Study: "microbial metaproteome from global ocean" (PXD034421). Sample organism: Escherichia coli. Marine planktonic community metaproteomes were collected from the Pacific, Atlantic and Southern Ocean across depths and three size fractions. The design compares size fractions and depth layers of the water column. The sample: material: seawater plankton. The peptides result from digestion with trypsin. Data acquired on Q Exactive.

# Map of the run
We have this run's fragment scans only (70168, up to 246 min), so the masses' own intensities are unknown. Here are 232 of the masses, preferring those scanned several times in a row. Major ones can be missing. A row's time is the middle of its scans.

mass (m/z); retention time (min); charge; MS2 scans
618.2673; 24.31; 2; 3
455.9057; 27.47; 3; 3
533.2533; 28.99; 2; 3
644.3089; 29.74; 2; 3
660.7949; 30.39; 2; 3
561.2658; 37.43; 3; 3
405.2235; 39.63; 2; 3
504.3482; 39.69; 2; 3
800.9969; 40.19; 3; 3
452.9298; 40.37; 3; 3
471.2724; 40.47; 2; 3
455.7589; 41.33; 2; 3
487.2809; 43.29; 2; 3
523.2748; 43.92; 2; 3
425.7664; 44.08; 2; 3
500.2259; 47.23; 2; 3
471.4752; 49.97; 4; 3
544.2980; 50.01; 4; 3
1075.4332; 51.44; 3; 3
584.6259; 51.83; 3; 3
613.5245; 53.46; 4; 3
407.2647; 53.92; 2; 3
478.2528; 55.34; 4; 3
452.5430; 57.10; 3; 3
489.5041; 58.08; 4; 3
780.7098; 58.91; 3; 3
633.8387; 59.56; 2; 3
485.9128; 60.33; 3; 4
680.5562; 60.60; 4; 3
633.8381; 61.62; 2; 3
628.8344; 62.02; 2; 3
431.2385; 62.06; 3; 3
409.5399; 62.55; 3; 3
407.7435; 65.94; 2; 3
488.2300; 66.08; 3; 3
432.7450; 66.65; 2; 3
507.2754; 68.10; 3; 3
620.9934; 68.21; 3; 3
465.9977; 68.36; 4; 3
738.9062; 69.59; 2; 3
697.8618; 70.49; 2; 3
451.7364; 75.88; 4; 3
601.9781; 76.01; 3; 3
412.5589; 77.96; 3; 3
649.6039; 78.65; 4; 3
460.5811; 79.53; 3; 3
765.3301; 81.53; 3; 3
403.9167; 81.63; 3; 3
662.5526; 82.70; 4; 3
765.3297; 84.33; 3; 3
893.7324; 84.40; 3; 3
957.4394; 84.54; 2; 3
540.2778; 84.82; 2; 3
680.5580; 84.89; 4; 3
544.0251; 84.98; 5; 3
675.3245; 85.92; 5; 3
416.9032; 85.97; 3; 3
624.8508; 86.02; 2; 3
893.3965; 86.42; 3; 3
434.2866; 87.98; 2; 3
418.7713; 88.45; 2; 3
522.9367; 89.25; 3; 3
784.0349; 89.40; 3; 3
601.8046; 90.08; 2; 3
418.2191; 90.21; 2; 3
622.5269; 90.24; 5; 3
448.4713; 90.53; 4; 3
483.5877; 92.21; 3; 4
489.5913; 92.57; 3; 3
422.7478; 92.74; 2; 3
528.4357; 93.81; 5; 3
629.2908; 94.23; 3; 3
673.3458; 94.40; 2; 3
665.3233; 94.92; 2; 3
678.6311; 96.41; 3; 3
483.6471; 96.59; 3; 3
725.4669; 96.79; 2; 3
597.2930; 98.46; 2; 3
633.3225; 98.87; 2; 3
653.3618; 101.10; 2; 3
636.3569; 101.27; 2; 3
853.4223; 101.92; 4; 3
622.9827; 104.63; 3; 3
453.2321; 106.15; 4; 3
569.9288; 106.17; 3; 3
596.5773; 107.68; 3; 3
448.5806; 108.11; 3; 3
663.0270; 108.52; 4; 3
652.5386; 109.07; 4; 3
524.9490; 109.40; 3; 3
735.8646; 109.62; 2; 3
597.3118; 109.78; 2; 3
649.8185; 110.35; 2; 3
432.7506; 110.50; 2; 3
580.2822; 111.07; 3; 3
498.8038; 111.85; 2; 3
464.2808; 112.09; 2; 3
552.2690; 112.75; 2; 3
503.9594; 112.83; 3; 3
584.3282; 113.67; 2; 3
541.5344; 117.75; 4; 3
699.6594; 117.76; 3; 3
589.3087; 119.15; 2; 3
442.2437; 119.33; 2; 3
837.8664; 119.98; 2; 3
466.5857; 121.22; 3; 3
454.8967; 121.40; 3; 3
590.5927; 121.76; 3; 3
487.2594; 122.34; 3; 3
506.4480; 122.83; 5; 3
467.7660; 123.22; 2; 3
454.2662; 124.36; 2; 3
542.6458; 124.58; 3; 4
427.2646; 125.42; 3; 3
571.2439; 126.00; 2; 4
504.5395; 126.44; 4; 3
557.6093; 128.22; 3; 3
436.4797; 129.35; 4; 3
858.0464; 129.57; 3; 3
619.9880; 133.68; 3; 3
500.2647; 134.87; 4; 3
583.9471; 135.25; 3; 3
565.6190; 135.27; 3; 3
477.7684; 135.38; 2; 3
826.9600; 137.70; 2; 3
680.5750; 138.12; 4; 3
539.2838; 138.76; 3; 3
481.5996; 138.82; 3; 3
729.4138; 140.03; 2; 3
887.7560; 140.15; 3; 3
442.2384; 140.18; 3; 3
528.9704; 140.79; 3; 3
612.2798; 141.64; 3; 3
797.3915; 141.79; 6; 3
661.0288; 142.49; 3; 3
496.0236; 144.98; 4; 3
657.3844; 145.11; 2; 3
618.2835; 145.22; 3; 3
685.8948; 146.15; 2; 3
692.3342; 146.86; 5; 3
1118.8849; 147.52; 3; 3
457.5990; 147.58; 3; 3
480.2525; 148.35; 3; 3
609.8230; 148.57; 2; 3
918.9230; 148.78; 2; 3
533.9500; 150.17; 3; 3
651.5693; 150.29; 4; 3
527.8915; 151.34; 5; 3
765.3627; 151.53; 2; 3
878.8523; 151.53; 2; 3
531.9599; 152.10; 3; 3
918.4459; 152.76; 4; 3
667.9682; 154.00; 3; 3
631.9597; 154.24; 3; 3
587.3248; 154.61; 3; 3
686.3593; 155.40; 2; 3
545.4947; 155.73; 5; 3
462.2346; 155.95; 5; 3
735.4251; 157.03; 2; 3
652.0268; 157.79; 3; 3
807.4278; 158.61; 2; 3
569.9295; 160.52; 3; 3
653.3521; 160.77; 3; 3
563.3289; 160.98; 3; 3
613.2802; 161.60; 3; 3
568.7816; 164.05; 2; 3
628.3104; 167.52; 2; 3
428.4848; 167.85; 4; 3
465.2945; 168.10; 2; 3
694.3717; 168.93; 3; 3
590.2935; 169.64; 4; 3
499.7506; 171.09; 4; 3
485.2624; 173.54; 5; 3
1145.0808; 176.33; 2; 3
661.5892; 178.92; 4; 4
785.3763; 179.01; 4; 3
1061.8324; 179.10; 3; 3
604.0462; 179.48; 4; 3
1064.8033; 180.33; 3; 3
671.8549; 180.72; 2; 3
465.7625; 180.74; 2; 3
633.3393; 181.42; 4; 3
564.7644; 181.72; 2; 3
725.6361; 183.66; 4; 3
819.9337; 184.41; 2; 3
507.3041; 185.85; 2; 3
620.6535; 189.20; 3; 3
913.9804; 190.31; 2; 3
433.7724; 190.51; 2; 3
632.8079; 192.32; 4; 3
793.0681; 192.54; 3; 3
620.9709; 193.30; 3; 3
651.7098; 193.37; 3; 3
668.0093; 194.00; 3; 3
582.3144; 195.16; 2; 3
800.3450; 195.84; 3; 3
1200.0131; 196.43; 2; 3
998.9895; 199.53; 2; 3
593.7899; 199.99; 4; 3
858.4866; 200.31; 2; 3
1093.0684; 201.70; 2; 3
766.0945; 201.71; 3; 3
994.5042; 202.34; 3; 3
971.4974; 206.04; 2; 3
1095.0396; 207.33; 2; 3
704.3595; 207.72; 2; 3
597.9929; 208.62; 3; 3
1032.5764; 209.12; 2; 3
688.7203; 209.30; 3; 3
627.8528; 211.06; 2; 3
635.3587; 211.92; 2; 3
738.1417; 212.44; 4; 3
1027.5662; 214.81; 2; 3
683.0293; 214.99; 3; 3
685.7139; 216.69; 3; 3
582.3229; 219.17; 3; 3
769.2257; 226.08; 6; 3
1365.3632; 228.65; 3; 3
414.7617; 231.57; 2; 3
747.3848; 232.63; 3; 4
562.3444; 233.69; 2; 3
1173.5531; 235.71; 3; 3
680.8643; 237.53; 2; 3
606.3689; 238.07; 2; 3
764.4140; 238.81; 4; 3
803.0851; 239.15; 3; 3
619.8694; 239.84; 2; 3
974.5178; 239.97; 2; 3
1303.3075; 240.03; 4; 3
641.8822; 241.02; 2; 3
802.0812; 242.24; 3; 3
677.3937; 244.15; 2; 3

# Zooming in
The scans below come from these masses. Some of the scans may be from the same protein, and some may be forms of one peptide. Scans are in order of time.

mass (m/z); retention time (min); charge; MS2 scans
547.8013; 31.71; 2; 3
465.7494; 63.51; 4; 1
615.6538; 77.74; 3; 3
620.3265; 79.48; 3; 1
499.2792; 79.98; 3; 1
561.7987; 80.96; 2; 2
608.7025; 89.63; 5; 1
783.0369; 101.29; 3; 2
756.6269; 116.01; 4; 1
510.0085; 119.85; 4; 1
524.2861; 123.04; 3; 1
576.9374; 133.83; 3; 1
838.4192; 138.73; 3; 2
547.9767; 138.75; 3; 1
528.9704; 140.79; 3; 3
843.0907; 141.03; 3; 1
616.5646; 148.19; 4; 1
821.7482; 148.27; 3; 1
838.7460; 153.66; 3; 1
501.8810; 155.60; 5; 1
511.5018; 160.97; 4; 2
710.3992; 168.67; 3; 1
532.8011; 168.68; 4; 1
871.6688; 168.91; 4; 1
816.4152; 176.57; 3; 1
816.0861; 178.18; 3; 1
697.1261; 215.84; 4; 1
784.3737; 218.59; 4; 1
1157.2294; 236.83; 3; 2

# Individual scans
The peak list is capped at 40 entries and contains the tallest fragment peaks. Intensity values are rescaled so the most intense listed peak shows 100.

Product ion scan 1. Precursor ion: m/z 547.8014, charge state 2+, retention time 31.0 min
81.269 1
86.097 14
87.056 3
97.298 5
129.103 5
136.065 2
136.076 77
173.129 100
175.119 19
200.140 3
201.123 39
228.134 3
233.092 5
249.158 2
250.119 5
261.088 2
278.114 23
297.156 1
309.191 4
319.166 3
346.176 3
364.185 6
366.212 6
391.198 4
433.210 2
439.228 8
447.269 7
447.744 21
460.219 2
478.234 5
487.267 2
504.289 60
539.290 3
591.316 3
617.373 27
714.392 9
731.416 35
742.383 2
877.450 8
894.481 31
What each peak is: [(175.119, "y(1) +R"), (447.269, "y(4) +GSK"), (504.289, "y(5) +G"), (617.373, "y(6) +L"), (309.191, "y(6)^2"), (731.416, "y(7) +N"), (366.212, "y(7)^2"), (894.481, "y(8) +Y"), (447.744, "y(8)^2"), (201.123, "b(2) +SL"), (364.185, "b(3) +Y"), (478.234, "b(4) +N"), (591.316, "b(5) +L"), (487.267, "y(5)-NH3"), (714.392, "y(7)-NH3"), (877.450, "y(8)-NH3"), (439.228, "y(8)-NH3^2"), (346.176, "b(3)-H2O"), (460.219, "b(4)-H2O"), (173.129, "a(2)"), (539.290, "precursor-NH3^2"), (200.140, "NL-CO internal"), (228.134, "NL internal"), (250.119, "YN-CO internal"), (278.114, "YN internal"), (391.198, "LYN internal"), (86.097, "immonium L/I"), (87.056, "immonium N"), (136.076, "immonium Y")]
Ranked matches:
1. SLYNLGGSKR (99%)

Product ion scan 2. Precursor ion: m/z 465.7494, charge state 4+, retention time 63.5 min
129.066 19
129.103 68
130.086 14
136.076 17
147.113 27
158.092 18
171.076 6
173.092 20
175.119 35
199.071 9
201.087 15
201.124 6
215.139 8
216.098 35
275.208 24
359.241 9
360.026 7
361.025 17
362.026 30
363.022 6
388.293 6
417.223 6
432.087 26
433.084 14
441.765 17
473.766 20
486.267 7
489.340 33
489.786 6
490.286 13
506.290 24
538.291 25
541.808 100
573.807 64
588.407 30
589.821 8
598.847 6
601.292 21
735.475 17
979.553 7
What each peak is: [(175.119, "y(1) +R"), (417.223, "y(6)^2"), (473.766, "y(7)^2 +I"), (538.291, "y(8)^2 +E"), (573.807, "y(9)^2 +A"), (216.098, "b(2) +NT"), (601.292, "b(5) +KQE"), (158.092, "y(1)-NH3"), (441.765, "y(7)-CH4SO^2"), (506.290, "y(8)-CH4SO^2"), (541.808, "y(9)-CH4SO^2"), (199.071, "b(2)-NH3")]
Ranked matches:
1. NTKQEIAEINRM(+15.99)IQR (99%)
Apparently also in the isolation window: TNAENEFVTIKK (3+, m/z 465.25): y(1) 147.113, y(2) 275.208, y(3) 388.293, y(4) 489.340, y(5) 588.407, y(6) 735.475

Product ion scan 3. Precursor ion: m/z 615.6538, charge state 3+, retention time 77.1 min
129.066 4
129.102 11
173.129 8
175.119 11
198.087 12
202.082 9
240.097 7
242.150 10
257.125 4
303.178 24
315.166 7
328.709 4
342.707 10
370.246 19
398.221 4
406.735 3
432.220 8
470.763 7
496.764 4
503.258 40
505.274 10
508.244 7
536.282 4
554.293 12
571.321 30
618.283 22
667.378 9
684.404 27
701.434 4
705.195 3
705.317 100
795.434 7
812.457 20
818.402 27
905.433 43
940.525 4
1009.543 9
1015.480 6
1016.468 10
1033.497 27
What each peak is: [(175.119, "y(1) +R"), (303.178, "y(2) +Q"), (432.220, "y(3) +E"), (503.258, "y(4) +A"), (618.283, "y(5) +D"), (705.317, "y(6) +S"), (818.402, "y(7) +I"), (905.433, "y(8) +S"), (1033.497, "y(9) +Q"), (370.246, "b(3) +KQI"), (571.321, "b(5) +SN"), (684.404, "b(6) +L"), (342.707, "b(6)^2"), (812.457, "b(7) +Q"), (406.735, "b(7)^2"), (940.525, "b(8) +Q"), (470.763, "b(8)^2"), (1015.480, "y(9)-H2O"), (1016.468, "y(9)-NH3"), (508.244, "y(9)-H2O^2"), (554.293, "b(5)-NH3"), (667.378, "b(6)-NH3"), (795.434, "b(7)-NH3"), (398.221, "b(7)-NH3^2"), (1009.543, "b(9)-H2O"), (505.274, "b(9)-H2O^2"), (202.082, "SN internal"), (242.150, "QI internal"), (257.125, "QQ internal"), (315.166, "ISN internal")]
Ranked matches:
1. KQISNLQQSISDAEQR (99%)

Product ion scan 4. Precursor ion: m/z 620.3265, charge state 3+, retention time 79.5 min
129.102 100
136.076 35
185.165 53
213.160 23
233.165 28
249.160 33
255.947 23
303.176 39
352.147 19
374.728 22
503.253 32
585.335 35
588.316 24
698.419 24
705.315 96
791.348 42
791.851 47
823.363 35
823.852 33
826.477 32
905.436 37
What each peak is: -
Ranked matches: unidentified

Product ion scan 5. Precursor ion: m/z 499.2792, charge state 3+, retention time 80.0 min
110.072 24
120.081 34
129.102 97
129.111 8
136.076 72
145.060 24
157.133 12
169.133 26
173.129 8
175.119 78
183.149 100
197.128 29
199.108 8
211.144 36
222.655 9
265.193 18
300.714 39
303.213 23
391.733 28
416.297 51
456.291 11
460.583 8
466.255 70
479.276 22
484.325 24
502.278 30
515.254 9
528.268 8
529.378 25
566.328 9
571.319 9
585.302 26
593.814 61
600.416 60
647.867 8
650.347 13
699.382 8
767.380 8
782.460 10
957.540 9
What each peak is: [(175.119, "y(1) +R"), (303.213, "y(2) +K"), (416.297, "y(3) +L"), (529.378, "y(4) +I"), (265.193, "y(4)^2"), (600.416, "y(5) +A"), (300.714, "y(5)^2"), (957.540, "y(9)"), (479.276, "y(9)^2"), (593.814, "y(11)^2 +ND"), (650.347, "y(12)^2 +I"), (466.255, "y(13)^3 +P"), (197.128, "b(2) +VP"), (767.380, "b(8)"), (528.268, "y(10)-NH3^2"), (585.302, "y(11)-NH3^2"), (169.133, "a(2)"), (183.149, "PI-CO internal"), (211.144, "PI internal")]
Ranked matches:
1. VPINDGNGEAILKR (99%)

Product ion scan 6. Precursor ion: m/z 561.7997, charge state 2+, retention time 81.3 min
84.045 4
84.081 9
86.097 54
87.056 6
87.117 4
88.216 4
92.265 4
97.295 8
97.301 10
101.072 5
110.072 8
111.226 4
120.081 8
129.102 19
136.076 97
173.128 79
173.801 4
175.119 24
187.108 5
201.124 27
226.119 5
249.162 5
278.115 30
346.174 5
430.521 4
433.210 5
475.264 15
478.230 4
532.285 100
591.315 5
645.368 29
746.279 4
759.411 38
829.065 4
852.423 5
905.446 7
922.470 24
Relative to scan 1, the neutral mass is about 28.00 Da heavier. The peaks in common include scan 1's b(2), b(4), b(5) and y(1). Shifted by that mass: scan 1's y(4) to 475.264, y(5) to 532.285, y(6) to 645.368, y(7) to 759.411, y(8) to 922.470.
What each peak is: [(175.119, "y(1) +R"), (475.264, "y(4) +GSK(+27.99)"), (532.285, "y(5) +G"), (645.368, "y(6) +L"), (759.411, "y(7) +N"), (922.470, "y(8) +Y"), (201.124, "b(2) +SL"), (478.230, "b(4) +YN"), (591.315, "b(5) +L"), (905.446, "y(8)-NH3"), (346.174, "b(3)-H2O"), (173.128, "a(2)"), (278.115, "YN internal"), (86.097, "immonium L/I"), (87.056, "immonium N"), (136.076, "immonium Y")]
Ranked matches:
1. SLYNLGGSK(+27.99)R (85%)

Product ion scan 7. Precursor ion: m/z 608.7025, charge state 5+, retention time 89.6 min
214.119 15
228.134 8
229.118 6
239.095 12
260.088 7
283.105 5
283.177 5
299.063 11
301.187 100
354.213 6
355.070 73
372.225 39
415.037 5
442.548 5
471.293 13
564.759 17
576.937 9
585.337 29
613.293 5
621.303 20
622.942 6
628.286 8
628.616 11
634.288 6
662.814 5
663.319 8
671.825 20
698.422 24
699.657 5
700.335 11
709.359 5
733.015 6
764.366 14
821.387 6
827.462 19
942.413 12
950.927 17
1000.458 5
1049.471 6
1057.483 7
What each peak is: [(301.187, "y(3) +PGK"), (372.225, "y(4) +A"), (471.293, "y(5) +V"), (585.337, "y(6) +N"), (698.422, "y(7) +I"), (827.462, "y(8) +E"), (1000.458, "b(8)"), (564.759, "b(9)^2 +Q"), (621.303, "b(10)^2 +L"), (671.825, "b(11)^2 +T"), (700.335, "b(12)^2 +G"), (764.366, "b(13)^2 +Q"), (821.387, "b(14)^2 +N"), (576.937, "b(15)^3 +S"), (950.927, "b(17)^2 +GD"), (634.288, "b(17)^3"), (1057.483, "b(19)^2 +VN"), (283.177, "y(3)-H2O"), (354.213, "y(4)-H2O"), (662.814, "b(11)-H2O^2"), (942.413, "b(17)-NH3^2"), (214.119, "VN internal"), (228.134, "IN internal"), (229.118, "VE internal"), (260.088, "SGD internal"), (663.319, "b(11)-H2O^2 13C")]
Ranked matches:
1. KNHKEEM(+15.99)SQLTGQNSGDVNVEINVAPGK (98%)

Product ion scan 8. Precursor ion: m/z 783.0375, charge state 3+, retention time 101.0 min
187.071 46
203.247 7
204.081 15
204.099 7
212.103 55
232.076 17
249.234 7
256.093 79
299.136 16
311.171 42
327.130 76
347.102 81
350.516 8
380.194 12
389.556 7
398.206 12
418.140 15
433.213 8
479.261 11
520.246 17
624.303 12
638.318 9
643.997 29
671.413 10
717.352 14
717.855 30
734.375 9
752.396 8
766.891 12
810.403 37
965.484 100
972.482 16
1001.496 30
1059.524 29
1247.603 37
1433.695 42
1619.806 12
What each peak is: [(433.213, "y(5)"), (520.246, "y(6) +S"), (734.375, "y(8) +TI"), (972.482, "y(10) +HT"), (1059.524, "y(11) +S"), (1247.603, "y(13) +ST"), (624.303, "y(13)^2"), (1433.695, "y(15) +SV"), (717.352, "y(15)^2"), (766.891, "y(16)^2 +V"), (1619.806, "y(17) +S"), (810.403, "y(17)^2"), (965.484, "y(20)^2 +PNV"), (187.071, "b(2) +GE"), (347.102, "b(3) +C(+57.02)"), (418.140, "b(4) +A"), (204.081, "C(+57.02)A-CO internal"), (212.103, "PN internal"), (232.076, "C(+57.02)A internal"), (311.171, "PNV internal"), (398.206, "PNVS internal")]
Ranked matches:
1. GEC(+57.02)APNVSVSVSTSHTTISGGGSR (99%)

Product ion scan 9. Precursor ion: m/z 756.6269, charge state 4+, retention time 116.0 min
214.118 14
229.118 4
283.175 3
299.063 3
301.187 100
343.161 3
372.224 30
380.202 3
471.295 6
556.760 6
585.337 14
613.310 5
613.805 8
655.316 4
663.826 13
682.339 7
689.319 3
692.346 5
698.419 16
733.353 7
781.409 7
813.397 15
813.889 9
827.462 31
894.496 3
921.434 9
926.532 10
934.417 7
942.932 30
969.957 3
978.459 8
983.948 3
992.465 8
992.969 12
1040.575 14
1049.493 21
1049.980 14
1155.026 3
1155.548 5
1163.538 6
Compared with scan 7, the neutral mass is about 16.00 Da lighter. The peaks in common include scan 7's y(3), y(4), y(5), y(6), y(7) and y(8). Shifted by that mass, divided by the ion's charge: that scan's b(9)^2 to 556.760, b(10)^2 to 613.310, b(11)^2 to 663.826, b(12)^2 to 692.346, b(14)^2 to 813.397.
What each peak is: [(301.187, "y(3) +PGK"), (372.224, "y(4) +A"), (471.295, "y(5) +V"), (585.337, "y(6) +N"), (698.419, "y(7) +I"), (827.462, "y(8) +E"), (926.532, "y(9) +V"), (1040.575, "y(10) +N"), (380.202, "b(3) +KNH"), (556.760, "b(9)^2"), (613.310, "b(10)^2 +L"), (663.826, "b(11)^2 +T"), (692.346, "b(12)^2 +G"), (813.397, "b(14)^2 +QN"), (942.932, "b(17)^2 +SGD"), (992.465, "b(18)^2 +V"), (1049.493, "b(19)^2 +N"), (1163.538, "b(21)^2 +VE"), (283.175, "y(3)-H2O"), (655.316, "b(11)-NH3^2"), (934.417, "b(17)-NH3^2"), (983.948, "b(18)-NH3^2"), (1155.026, "b(21)-NH3^2"), (214.118, "VN internal"), (229.118, "VE internal"), (343.161, "NVE internal"), (992.969, "b(18)^2 13C")]
Ranked matches:
1. KNHKEEMSQLTGQNSGDVNVEINVAPGK (99%)

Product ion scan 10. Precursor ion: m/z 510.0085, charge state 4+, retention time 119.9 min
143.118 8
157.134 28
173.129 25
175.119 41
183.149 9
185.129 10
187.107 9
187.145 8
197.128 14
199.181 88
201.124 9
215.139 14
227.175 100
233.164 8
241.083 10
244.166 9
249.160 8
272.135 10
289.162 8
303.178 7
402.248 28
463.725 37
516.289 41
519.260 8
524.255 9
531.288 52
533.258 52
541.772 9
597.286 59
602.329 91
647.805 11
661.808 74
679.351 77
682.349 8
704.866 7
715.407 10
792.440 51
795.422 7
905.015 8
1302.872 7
What each peak is: [(175.119, "y(1) +R"), (289.162, "y(2) +N"), (402.248, "y(3) +I"), (531.288, "y(4) +E"), (602.329, "y(5) +A"), (715.407, "y(6) +I"), (533.258, "b(9)^2"), (597.286, "b(10)^2 +Q"), (661.808, "b(11)^2 +E"), (272.135, "y(2)-NH3"), (524.255, "b(9)-H2O^2"), (157.134, "IA-CO internal"), (185.129, "IA internal")]
Ranked matches:
1. HGDDLRNTK(+27.99)QEIAEINR (45%)
2. (+27.99)-HGDDLRNTKQEIAEINR (25%)
3. HGDDLRNT(+27.99)KQEIAEINR (10%)

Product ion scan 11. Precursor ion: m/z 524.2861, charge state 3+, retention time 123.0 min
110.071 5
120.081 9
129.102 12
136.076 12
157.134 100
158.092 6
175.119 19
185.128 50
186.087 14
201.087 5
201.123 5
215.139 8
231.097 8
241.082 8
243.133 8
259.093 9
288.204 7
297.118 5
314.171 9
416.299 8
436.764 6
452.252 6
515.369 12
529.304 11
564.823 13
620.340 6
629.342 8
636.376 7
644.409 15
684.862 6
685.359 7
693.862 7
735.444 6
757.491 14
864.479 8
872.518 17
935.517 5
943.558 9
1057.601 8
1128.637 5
What each peak is: [(175.119, "y(1) +R"), (288.204, "y(2) +I"), (416.299, "y(3) +K"), (515.369, "y(4) +V"), (644.409, "y(5) +E"), (757.491, "y(6) +L"), (872.518, "y(7) +D"), (436.764, "y(7)^2"), (943.558, "y(8) +A"), (1057.601, "y(9) +N"), (529.304, "y(9)^2"), (1128.637, "y(10) +A"), (564.823, "y(10)^2"), (629.342, "y(11)^2 +E"), (693.862, "y(12)^2 +E"), (185.128, "b(2) +AL"), (314.171, "b(3) +E"), (158.092, "y(1)-NH3"), (620.340, "y(11)-H2O^2"), (684.862, "y(12)-H2O^2"), (157.134, "a(2)"), (186.087, "AN internal"), (201.087, "EA internal"), (215.139, "LE-CO internal"), (231.097, "EE-CO internal"), (241.082, "EE-H2O internal"), (243.133, "LE internal"), (259.093, "EE internal"), (685.359, "y(12)-H2O^2 13C")]
Ranked matches:
1. ALEEANADLEVKIR (99%)

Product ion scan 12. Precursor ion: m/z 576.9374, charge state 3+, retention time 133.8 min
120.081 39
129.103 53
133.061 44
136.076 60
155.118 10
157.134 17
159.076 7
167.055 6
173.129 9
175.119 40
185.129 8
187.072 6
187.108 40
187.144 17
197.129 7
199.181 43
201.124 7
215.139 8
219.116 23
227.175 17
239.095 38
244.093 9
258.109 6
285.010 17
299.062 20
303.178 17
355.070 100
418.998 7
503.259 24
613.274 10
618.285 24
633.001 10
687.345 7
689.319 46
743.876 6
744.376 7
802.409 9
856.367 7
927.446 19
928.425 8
What each peak is: [(175.119, "y(1) +R"), (303.178, "y(2) +Q"), (503.259, "y(4) +AE"), (618.285, "y(5) +D"), (689.319, "y(6) +A"), (802.409, "y(7) +I"), (613.274, "b(5)"), (856.367, "b(7) +QD"), (258.109, "ADA internal")]
Ranked matches:
1. (-17.03)-QC(+57.02)KNVQDAIADAEQR (99%)

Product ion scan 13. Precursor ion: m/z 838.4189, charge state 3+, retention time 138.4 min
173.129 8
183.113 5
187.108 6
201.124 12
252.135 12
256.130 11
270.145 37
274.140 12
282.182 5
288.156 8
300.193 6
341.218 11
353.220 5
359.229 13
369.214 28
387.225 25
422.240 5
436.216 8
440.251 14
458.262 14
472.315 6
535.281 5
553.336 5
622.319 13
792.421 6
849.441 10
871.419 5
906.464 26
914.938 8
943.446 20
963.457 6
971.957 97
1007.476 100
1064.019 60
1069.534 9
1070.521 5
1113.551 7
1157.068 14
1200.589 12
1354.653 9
What each peak is: [(436.216, "y(4)"), (535.281, "y(5) +V"), (622.319, "y(6) +S"), (792.421, "y(8) +GL"), (849.441, "y(9) +G"), (906.464, "y(10) +G"), (1069.534, "y(11) +Y"), (1354.653, "y(14) +PST"), (871.419, "y(17)^2 +C(+57.02)RA"), (914.938, "y(18)^2 +S"), (943.446, "y(19)^2 +G"), (971.957, "y(20)^2 +G"), (1007.476, "y(21)^2 +A"), (1064.019, "y(22)^2 +L"), (1113.551, "y(23)^2 +V"), (1157.068, "y(24)^2 +S"), (1200.589, "y(25)^2 +S"), (201.124, "b(2) +IS"), (288.156, "b(3) +S"), (387.225, "b(4) +V"), (183.113, "b(2)-H2O"), (270.145, "b(3)-H2O"), (369.214, "b(4)-H2O"), (553.336, "b(6)-H2O"), (173.129, "a(2)"), (359.229, "a(4)"), (187.108, "SV internal"), (256.130, "APS internal"), (274.140, "SSV internal"), (282.182, "SVL-H2O internal"), (300.193, "SVL internal"), (341.218, "VLAG internal")]
Ranked matches:
1. ISSVLAGGSC(+57.02)RAPSTYGGGLSVSSSR (99%)

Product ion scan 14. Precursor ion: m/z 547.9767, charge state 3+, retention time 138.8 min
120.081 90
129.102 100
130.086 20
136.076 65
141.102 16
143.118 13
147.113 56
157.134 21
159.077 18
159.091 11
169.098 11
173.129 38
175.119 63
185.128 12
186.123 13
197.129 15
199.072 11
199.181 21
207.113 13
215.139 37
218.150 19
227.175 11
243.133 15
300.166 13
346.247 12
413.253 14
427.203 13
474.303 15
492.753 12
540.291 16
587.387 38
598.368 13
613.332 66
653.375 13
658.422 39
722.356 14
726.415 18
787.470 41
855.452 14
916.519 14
What each peak is: [(147.113, "y(1) +K"), (218.150, "y(2) +A"), (346.247, "y(3) +K"), (474.303, "y(4) +Q"), (587.387, "y(5) +L"), (658.422, "y(6) +A"), (787.470, "y(7) +E"), (916.519, "y(8) +E"), (300.166, "b(2) +NK(+57.02)"), (413.253, "b(3) +L"), (613.332, "b(5) +AE"), (726.415, "b(6) +L"), (855.452, "b(7) +E"), (492.753, "b(8)^2 +E"), (129.102, "y(1)-H2O"), (130.086, "y(1)-NH3")]
Ranked matches:
1. NK(+57.02)LAELEEALQKAK (45%)
2. (+57.02)-NKLAELEEALQKAK (30%)

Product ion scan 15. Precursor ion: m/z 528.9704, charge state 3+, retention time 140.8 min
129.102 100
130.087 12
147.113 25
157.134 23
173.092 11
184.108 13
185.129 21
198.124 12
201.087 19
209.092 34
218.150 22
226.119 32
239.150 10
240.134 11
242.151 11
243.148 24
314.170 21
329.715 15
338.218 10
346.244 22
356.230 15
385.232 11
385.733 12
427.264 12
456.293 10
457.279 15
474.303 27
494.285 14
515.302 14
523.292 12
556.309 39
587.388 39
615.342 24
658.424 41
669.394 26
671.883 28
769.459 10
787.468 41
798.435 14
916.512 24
What each peak is: [(147.113, "y(1) +K"), (218.150, "y(2) +A"), (346.244, "y(3) +K"), (474.303, "y(4) +Q"), (587.388, "y(5) +L"), (658.424, "y(6) +A"), (329.715, "y(6)^2"), (787.468, "y(7) +E"), (916.512, "y(8) +E"), (515.302, "y(9)^2 +L"), (615.342, "y(11)^2 +AE"), (671.883, "y(12)^2 +L"), (243.148, "b(2) +NK"), (356.230, "b(3) +L"), (427.264, "b(4) +A"), (556.309, "b(5) +E"), (669.394, "b(6) +L"), (798.435, "b(7) +E"), (129.102, "y(1)-H2O"), (130.087, "y(1)-NH3"), (456.293, "y(4)-H2O"), (457.279, "y(4)-NH3"), (769.459, "y(7)-H2O"), (385.232, "y(7)-H2O^2"), (226.119, "b(2)-NH3"), (338.218, "b(3)-H2O"), (523.292, "precursor-NH3^3"), (157.134, "LA-CO internal"), (173.092, "AE-CO internal"), (185.129, "LA internal"), (201.087, "AE internal"), (242.151, "LQ internal"), (314.170, "LAE internal")]
Ranked matches:
1. NKLAELEEALQKAK (99%)

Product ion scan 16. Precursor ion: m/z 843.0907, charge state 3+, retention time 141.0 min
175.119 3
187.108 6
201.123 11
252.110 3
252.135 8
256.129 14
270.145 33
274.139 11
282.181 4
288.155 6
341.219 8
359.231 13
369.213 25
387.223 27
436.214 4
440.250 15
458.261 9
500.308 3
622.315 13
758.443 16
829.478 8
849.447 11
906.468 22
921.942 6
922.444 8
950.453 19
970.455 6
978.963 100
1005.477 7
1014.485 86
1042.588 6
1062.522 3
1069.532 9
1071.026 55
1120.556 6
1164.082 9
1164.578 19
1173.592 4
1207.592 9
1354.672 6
Compared with scan 13, the neutral mass is about 14.02 Da heavier. Shared peaks include scan 13's b(3), b(4), y(4), y(6), y(9), y(10), y(11) and y(14). Moved by the same mass, divided by the ion's charge: that scan's y(18)^2 to 921.942, y(19)^2 to 950.453, y(20)^2 to 978.963, y(21)^2 to 1014.485, y(22)^2 to 1071.026.
What each peak is: [(175.119, "y(1) +R"), (436.214, "y(4) +SSS"), (622.315, "y(6) +SV"), (849.447, "y(9) +GGL"), (906.468, "y(10) +G"), (1069.532, "y(11) +Y"), (1354.672, "y(14) +PST"), (921.942, "y(18)^2"), (950.453, "y(19)^2 +G"), (978.963, "y(20)^2 +G"), (1014.485, "y(21)^2 +A"), (1071.026, "y(22)^2 +L"), (1120.556, "y(23)^2 +V"), (1164.082, "y(24)^2 +S"), (1207.592, "y(25)^2 +S"), (201.123, "b(2) +IS"), (288.155, "b(3) +S"), (387.223, "b(4) +V"), (500.308, "b(5) +L"), (1173.592, "b(12)"), (970.455, "y(20)-NH3^2"), (1005.477, "y(21)-H2O^2"), (1062.522, "y(22)-NH3^2"), (270.145, "b(3)-H2O"), (369.213, "b(4)-H2O"), (359.231, "a(4)"), (187.108, "SV internal"), (256.129, "APS internal"), (274.139, "SSV internal"), (341.219, "VLAG internal"), (922.444, "y(18)^2 13C"), (1164.578, "y(24)^2 13C")]
Ranked matches:
1. ISSVLAGGSC(+71.04)RAPSTYGGGLSVSSSR (70%)

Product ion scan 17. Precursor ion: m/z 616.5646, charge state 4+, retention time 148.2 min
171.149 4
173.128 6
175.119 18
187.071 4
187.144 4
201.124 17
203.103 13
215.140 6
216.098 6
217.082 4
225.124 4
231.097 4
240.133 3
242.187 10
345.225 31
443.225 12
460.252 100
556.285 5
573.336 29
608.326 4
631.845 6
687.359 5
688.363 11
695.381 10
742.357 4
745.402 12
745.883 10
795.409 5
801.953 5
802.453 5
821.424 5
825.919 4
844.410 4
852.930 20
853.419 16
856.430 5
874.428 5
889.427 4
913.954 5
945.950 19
What each peak is: [(175.119, "y(1) +R"), (345.225, "y(3) +GL"), (460.252, "y(4) +N(+0.98)"), (573.336, "y(5) +I"), (688.363, "y(6) +D"), (874.428, "y(8) +DA"), (242.187, "b(2) +IK"), (745.883, "b(12)^2"), (795.409, "b(13)^2 +V"), (852.930, "b(14)^2 +D"), (945.950, "b(16)^2 +AD"), (443.225, "y(4)-NH3"), (844.410, "b(14)-NH3^2"), (187.071, "DA internal")]
Ranked matches:
1. IKFEM(+15.99)EQNLRQGVDADIN(+0.98)GLR (90%)

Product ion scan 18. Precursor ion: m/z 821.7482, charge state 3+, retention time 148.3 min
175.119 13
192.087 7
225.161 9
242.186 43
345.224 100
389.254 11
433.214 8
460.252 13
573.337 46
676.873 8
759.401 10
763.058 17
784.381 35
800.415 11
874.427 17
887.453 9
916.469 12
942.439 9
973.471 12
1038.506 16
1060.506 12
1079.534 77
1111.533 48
The same neutral mass as scan 17, at another charge and at about the same time. Shared peaks include that scan's b(2), y(1), y(3), y(4), y(5) and y(8).
What each peak is: [(175.119, "y(1) +R"), (345.224, "y(3) +GL"), (460.252, "y(4) +N(+0.98)"), (573.337, "y(5) +I"), (759.401, "y(7) +AD"), (874.427, "y(8) +D"), (973.471, "y(17)^2"), (1111.533, "y(19)^2 +FE"), (242.186, "b(2) +IK"), (389.254, "b(3) +F"), (1079.534, "y(19)-CH4SO^2"), (225.161, "b(2)-NH3"), (800.415, "precursor-CH4SO^3")]
Ranked matches:
1. IKFEM(+15.99)EQNLRQGVDADIN(+0.98)GLR (90%)

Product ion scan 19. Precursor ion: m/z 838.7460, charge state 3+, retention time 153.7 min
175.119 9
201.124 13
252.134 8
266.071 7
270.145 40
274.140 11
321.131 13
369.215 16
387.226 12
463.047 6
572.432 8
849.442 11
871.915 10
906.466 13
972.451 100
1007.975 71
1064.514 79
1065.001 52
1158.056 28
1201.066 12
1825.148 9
What each peak is: -
Ranked matches: unassigned

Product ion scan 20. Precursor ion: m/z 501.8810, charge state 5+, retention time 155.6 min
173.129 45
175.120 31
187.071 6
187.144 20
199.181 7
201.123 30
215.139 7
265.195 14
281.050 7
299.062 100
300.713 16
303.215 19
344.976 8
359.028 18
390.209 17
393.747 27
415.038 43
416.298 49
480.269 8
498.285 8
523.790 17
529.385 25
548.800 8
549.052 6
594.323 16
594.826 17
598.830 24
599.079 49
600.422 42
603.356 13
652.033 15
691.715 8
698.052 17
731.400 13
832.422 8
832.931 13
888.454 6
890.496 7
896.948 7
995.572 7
Compared with scan 5, this peptide measures about 1009.55 Da heavier. Recurring here: scan 5's y(1), y(2), y(3), y(4), y(4)^2, y(5) and y(5)^2.
What each peak is: [(175.120, "y(1) +R"), (303.215, "y(2) +K"), (416.298, "y(3) +L"), (529.385, "y(4) +I"), (265.195, "y(4)^2"), (600.422, "y(5) +A"), (300.713, "y(5)^2"), (393.747, "y(7)^2 +GE"), (652.033, "y(18)^3"), (731.400, "y(20)^3 +TH"), (201.123, "b(2) +IS"), (603.356, "b(11)^2"), (173.129, "a(2)"), (498.285, "precursor-H2O^5"), (187.071, "GE internal"), (187.144, "LT-CO internal"), (215.139, "LT internal")]
Ranked matches:
1. ISLTHSLTRVPINDGN(+0.98)GEAILKR (65%)
2. ISLTHSLTRVPIN(+0.98)DGNGEAILKR (15%)

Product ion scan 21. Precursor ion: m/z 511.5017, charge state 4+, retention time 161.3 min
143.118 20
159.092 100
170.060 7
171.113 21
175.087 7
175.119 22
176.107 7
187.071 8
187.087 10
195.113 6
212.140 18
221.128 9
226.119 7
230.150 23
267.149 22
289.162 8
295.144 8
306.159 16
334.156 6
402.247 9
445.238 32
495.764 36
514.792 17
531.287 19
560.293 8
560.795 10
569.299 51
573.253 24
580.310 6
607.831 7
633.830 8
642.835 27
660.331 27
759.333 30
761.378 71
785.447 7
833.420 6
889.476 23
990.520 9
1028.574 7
What each peak is: [(175.119, "y(1) +R"), (289.162, "y(2) +N"), (402.247, "y(3) +L"), (531.287, "y(4) +E"), (660.331, "y(5) +E"), (761.378, "y(6) +T"), (889.476, "y(7) +K"), (445.238, "y(7)^2"), (990.520, "y(8) +T"), (495.764, "y(8)^2"), (569.299, "y(9)^2 +F"), (642.835, "y(10)^2 +F"), (573.253, "b(5)"), (759.333, "b(6) +W"), (560.293, "y(9)-H2O^2"), (633.830, "y(10)-H2O^2"), (226.119, "b(2)-H2O"), (187.071, "DA internal"), (212.140, "TK-H2O internal"), (230.150, "TK internal"), (267.149, "FF-CO internal"), (295.144, "FF internal"), (306.159, "WF-CO internal"), (334.156, "WF internal"), (159.092, "immonium W"), (560.795, "y(9)-H2O^2 13C")]
Ranked matches:
1. KDAEEWFFTKTEELNR (99%)

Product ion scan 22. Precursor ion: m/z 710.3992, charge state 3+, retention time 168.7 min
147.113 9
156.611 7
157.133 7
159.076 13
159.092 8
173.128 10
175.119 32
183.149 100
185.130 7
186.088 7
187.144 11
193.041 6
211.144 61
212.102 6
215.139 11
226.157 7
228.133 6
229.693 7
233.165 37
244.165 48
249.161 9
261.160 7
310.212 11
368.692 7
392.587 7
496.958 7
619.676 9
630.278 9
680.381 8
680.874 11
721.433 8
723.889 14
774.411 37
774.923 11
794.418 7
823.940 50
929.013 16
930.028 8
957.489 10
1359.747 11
What each peak is: [(147.113, "y(1) +K"), (244.165, "y(2) +P"), (721.433, "y(6)"), (1359.747, "y(11)"), (680.381, "y(11)^2"), (723.889, "y(12)^2 +S"), (774.411, "y(13)^2 +T"), (823.940, "y(14)^2 +V"), (929.013, "y(16)^2 +PI"), (619.676, "y(16)^3"), (159.076, "b(2) +TG"), (310.212, "PIV internal")]
Ranked matches:
1. TGIPIVTSPYQIHFTKTPK picked at isotope +1 (99%)

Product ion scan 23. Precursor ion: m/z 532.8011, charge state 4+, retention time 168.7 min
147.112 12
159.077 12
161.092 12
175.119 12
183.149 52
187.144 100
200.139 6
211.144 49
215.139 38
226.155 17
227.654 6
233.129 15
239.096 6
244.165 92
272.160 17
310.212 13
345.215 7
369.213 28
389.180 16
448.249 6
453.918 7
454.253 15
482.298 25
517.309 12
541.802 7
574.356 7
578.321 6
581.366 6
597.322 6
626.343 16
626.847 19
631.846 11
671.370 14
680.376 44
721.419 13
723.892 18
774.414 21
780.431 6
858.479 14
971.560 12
What each peak is: [(147.112, "y(1) +K"), (244.165, "y(2) +P"), (345.215, "y(3) +T"), (574.356, "y(5) +TK"), (721.419, "y(6) +F"), (858.479, "y(7) +H"), (971.560, "y(8) +I"), (631.846, "y(10)^2 +YQ"), (680.376, "y(11)^2 +P"), (453.918, "y(11)^3"), (723.892, "y(12)^2 +S"), (774.414, "y(13)^2 +T"), (159.077, "b(2) +TG"), (272.160, "b(3) +I"), (369.213, "b(4) +P"), (482.298, "b(5) +I"), (581.366, "b(6) +V"), (226.155, "y(2)-H2O"), (541.802, "y(9)-NH3^2"), (671.370, "y(11)-H2O^2"), (183.149, "IP-CO internal"), (211.144, "IP internal"), (310.212, "PIV internal"), (389.180, "PYQ internal")]
Ranked matches:
1. TGIPIVTSPYQIHFTKTPK (99%)

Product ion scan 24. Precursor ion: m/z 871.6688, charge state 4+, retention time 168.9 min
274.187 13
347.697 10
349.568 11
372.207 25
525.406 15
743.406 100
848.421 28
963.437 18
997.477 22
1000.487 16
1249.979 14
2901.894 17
What each peak is: [(743.406, "y(7)"), (372.207, "y(7)^2"), (1000.487, "y(10) +DAA")]
Ranked matches:
1. KNHEEEMNALRGQVGGEINVEM(+15.99)DAAPGVDLSR picked at isotope +2 (35%)
2. KNHEEEM(+15.99)NALRGQVGGEINVEMDAAPGVDLSR picked at isotope +2 (20%)

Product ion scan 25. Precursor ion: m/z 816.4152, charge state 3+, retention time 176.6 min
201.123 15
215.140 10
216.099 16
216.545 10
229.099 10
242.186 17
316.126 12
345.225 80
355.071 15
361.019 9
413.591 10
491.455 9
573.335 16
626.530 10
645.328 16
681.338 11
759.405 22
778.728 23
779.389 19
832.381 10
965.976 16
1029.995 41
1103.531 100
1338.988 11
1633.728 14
Relative to scan 18, this peptide measures about 16.00 Da lighter. Shared peaks include scan 18's b(2), y(3), y(5) and y(7). Moved by the same mass, divided by the ion's charge: that scan's y(19)^2 to 1103.531.
What each peak is: [(345.225, "y(3) +GLR"), (573.335, "y(5) +IN(+0.98)"), (759.405, "y(7) +AD"), (1029.995, "y(18)^2"), (1103.531, "y(19)^2 +F"), (242.186, "b(2) +IK")]
Ranked matches:
1. IKFEMEQNLRQGVDADIN(+0.98)GLR (90%)

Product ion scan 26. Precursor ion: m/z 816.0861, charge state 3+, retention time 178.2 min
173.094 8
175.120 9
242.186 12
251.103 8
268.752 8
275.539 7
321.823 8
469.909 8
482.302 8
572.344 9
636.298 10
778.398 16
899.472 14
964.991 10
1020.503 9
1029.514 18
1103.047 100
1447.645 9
Against scan 25, this peptide measures about 0.99 Da lighter. The peaks in common include scan 25's b(2). Shifted by that mass, divided by the ion's charge: that scan's y(5) to 572.344, y(18)^2 to 1029.514, y(19)^2 to 1103.047.
What each peak is: [(175.120, "y(1) +R"), (572.344, "y(5)"), (899.472, "y(16)^2"), (964.991, "y(17)^2 +M"), (1029.514, "y(18)^2 +E"), (1103.047, "y(19)^2 +F"), (242.186, "b(2) +IK"), (1020.503, "y(18)-H2O^2"), (778.398, "b(13)-H2O^2")]
Ranked matches:
1. IKFEMEQNLRQGVDADINGLR (90%)

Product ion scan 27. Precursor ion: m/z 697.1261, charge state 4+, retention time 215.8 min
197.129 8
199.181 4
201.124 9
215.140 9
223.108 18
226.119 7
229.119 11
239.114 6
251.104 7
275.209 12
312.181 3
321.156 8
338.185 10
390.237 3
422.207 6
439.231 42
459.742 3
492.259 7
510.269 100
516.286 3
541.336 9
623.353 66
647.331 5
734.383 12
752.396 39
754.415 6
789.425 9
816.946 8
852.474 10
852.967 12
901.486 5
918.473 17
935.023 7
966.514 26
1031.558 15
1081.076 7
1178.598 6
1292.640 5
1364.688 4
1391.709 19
What each peak is: [(338.185, "y(2) +YR"), (439.231, "y(3) +T"), (510.269, "y(4) +A"), (623.353, "y(5) +I"), (312.181, "y(5)^2"), (752.396, "y(6) +E"), (789.425, "b(6)"), (918.473, "b(7) +E"), (459.742, "b(7)^2"), (1031.558, "b(8) +L"), (516.286, "b(8)^2"), (1178.598, "b(9) +M(+15.99)"), (1292.640, "b(10) +N"), (1391.709, "b(11) +V"), (816.946, "b(13)^2 +KL"), (852.474, "b(14)^2 +A"), (966.514, "b(16)^2 +LD"), (321.156, "y(2)-NH3"), (422.207, "y(3)-NH3"), (492.259, "y(4)-H2O"), (734.383, "y(6)-H2O"), (199.181, "a(2)"), (201.124, "LD-CO internal"), (229.119, "LD internal")]
Ranked matches:
1. LLRDYQELM(+15.99)NVKLALDVEIATYR picked at isotope +3 (99%)

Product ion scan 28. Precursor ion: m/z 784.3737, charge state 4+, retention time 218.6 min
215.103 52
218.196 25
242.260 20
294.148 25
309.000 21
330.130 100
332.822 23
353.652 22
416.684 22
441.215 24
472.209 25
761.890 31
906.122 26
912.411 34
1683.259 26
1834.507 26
What each peak is: [(294.148, "y(2) +M(+15.99)K"), (441.215, "y(3) +F"), (912.411, "y(7)"), (215.103, "b(2) +DV"), (330.130, "b(3) +D"), (472.209, "b(5) +AA")]
Ranked matches:
1. DVDAAYMNKVELEAKVDALM(+15.99)DEINFM(+15.99)K (35%)
2. DVDAAYM(+15.99)NKVELEAKVDALMDEINFM(+15.99)K (25%)

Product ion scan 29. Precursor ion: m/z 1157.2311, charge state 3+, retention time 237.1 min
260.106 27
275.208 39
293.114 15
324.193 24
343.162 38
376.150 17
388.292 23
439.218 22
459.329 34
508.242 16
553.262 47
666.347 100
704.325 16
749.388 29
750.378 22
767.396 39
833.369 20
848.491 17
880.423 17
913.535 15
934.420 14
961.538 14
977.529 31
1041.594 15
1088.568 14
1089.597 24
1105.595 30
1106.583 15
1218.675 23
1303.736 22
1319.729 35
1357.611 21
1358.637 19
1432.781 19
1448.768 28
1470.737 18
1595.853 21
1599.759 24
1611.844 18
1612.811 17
What each peak is: [(275.208, "y(2) +KK"), (388.292, "y(3) +L"), (459.329, "y(4) +A"), (848.491, "y(7) +ELM(+15.99)"), (977.529, "y(8) +E"), (1105.595, "y(9) +Q"), (1218.675, "y(10) +L"), (1319.729, "y(11) +T"), (1448.768, "y(12) +E"), (1611.844, "y(13) +Y"), (324.193, "b(3) +(-17.03)-QVL"), (439.218, "b(4) +D"), (553.262, "b(5) +N"), (666.347, "b(6) +L"), (767.396, "b(7) +T"), (1599.759, "b(14)"), (913.535, "y(8)-CH4SO"), (1041.594, "y(9)-CH4SO"), (1088.568, "y(9)-NH3"), (749.388, "b(7)-H2O"), (880.423, "b(8)-H2O"), (260.106, "MQ internal"), (293.114, "YE internal"), (343.162, "LDN internal")]
Ranked matches:
1. (-17.03)-QVLDNLTMEKSDLEMQYETLQEELM(+15.99)ALKK (99%)

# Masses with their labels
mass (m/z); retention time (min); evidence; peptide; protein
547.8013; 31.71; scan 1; SLYNLGGSKR; -
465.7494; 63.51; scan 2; NTKQEIAEINRM(+15.99)IQR; -
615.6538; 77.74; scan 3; KQISNLQQSISDAEQR; -
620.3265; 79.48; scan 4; unknown; -
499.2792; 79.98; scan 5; VPINDGNGEAILKR; C3 of Bos taurus, a contaminant
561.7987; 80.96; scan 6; SLYNLGGSK(+27.99)R; -
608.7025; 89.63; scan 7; KNHKEEM(+15.99)SQLTGQNSGDVNVEINVAPGK; -
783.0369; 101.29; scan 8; GEC(+57.02)APNVSVSVSTSHTTISGGGSR; -
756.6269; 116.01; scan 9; KNHKEEMSQLTGQNSGDVNVEINVAPGK; -
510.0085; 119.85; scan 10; HGDDLRNTK(+27.99)QEIAEINR (site uncertain); -
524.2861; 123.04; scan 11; ALEEANADLEVKIR; -
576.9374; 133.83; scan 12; (-17.03)-QC(+57.02)KNVQDAIADAEQR; -
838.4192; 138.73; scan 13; ISSVLAGGSC(+57.02)RAPSTYGGGLSVSSSR; -
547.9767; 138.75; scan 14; NK(+57.02)LAELEEALQKAK (only a guess); -
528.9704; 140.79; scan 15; NKLAELEEALQKAK; -
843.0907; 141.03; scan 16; ISSVLAGGSC(+71.04)RAPSTYGGGLSVSSSR (uncertain); -
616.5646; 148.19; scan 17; IKFEM(+15.99)EQNLRQGVDADIN(+0.98)GLR; -
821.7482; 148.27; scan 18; IKFEM(+15.99)EQNLRQGVDADIN(+0.98)GLR; -
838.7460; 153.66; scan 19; unknown; -
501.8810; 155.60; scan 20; ISLTHSLTRVPINDGN(+0.98)GEAILKR (uncertain); C3 of Bos taurus, a contaminant, if the peptide is right
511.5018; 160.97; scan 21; KDAEEWFFTKTEELNR; -
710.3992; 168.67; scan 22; TGIPIVTSPYQIHFTKTPK picked at isotope +1; C3 of Bos taurus, a contaminant
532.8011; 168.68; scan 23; TGIPIVTSPYQIHFTKTPK; C3 of Bos taurus, a contaminant
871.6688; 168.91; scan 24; KNHEEEMNALRGQVGGEINVEM(+15.99)DAAPGVDLSR picked at isotope +2 (only a guess); -
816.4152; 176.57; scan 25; IKFEMEQNLRQGVDADIN(+0.98)GLR; -
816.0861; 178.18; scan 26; IKFEMEQNLRQGVDADINGLR; -
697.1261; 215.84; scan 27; LLRDYQELM(+15.99)NVKLALDVEIATYR picked at isotope +3; -
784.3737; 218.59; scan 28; DVDAAYMNKVELEAKVDALM(+15.99)DEINFM(+15.99)K (only a guess); -
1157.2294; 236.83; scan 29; (-17.03)-QVLDNLTMEKSDLEMQYETLQEELM(+15.99)ALKK; -

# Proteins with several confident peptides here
- Scans 5, 22 and 23: 2 peptides of Complement C3 (C3, Q2UVX4, Bos taurus), a common contaminant. These scans cover residues 290-303 and 343-361 of its 1661 residues. Scan 20 may belong here too.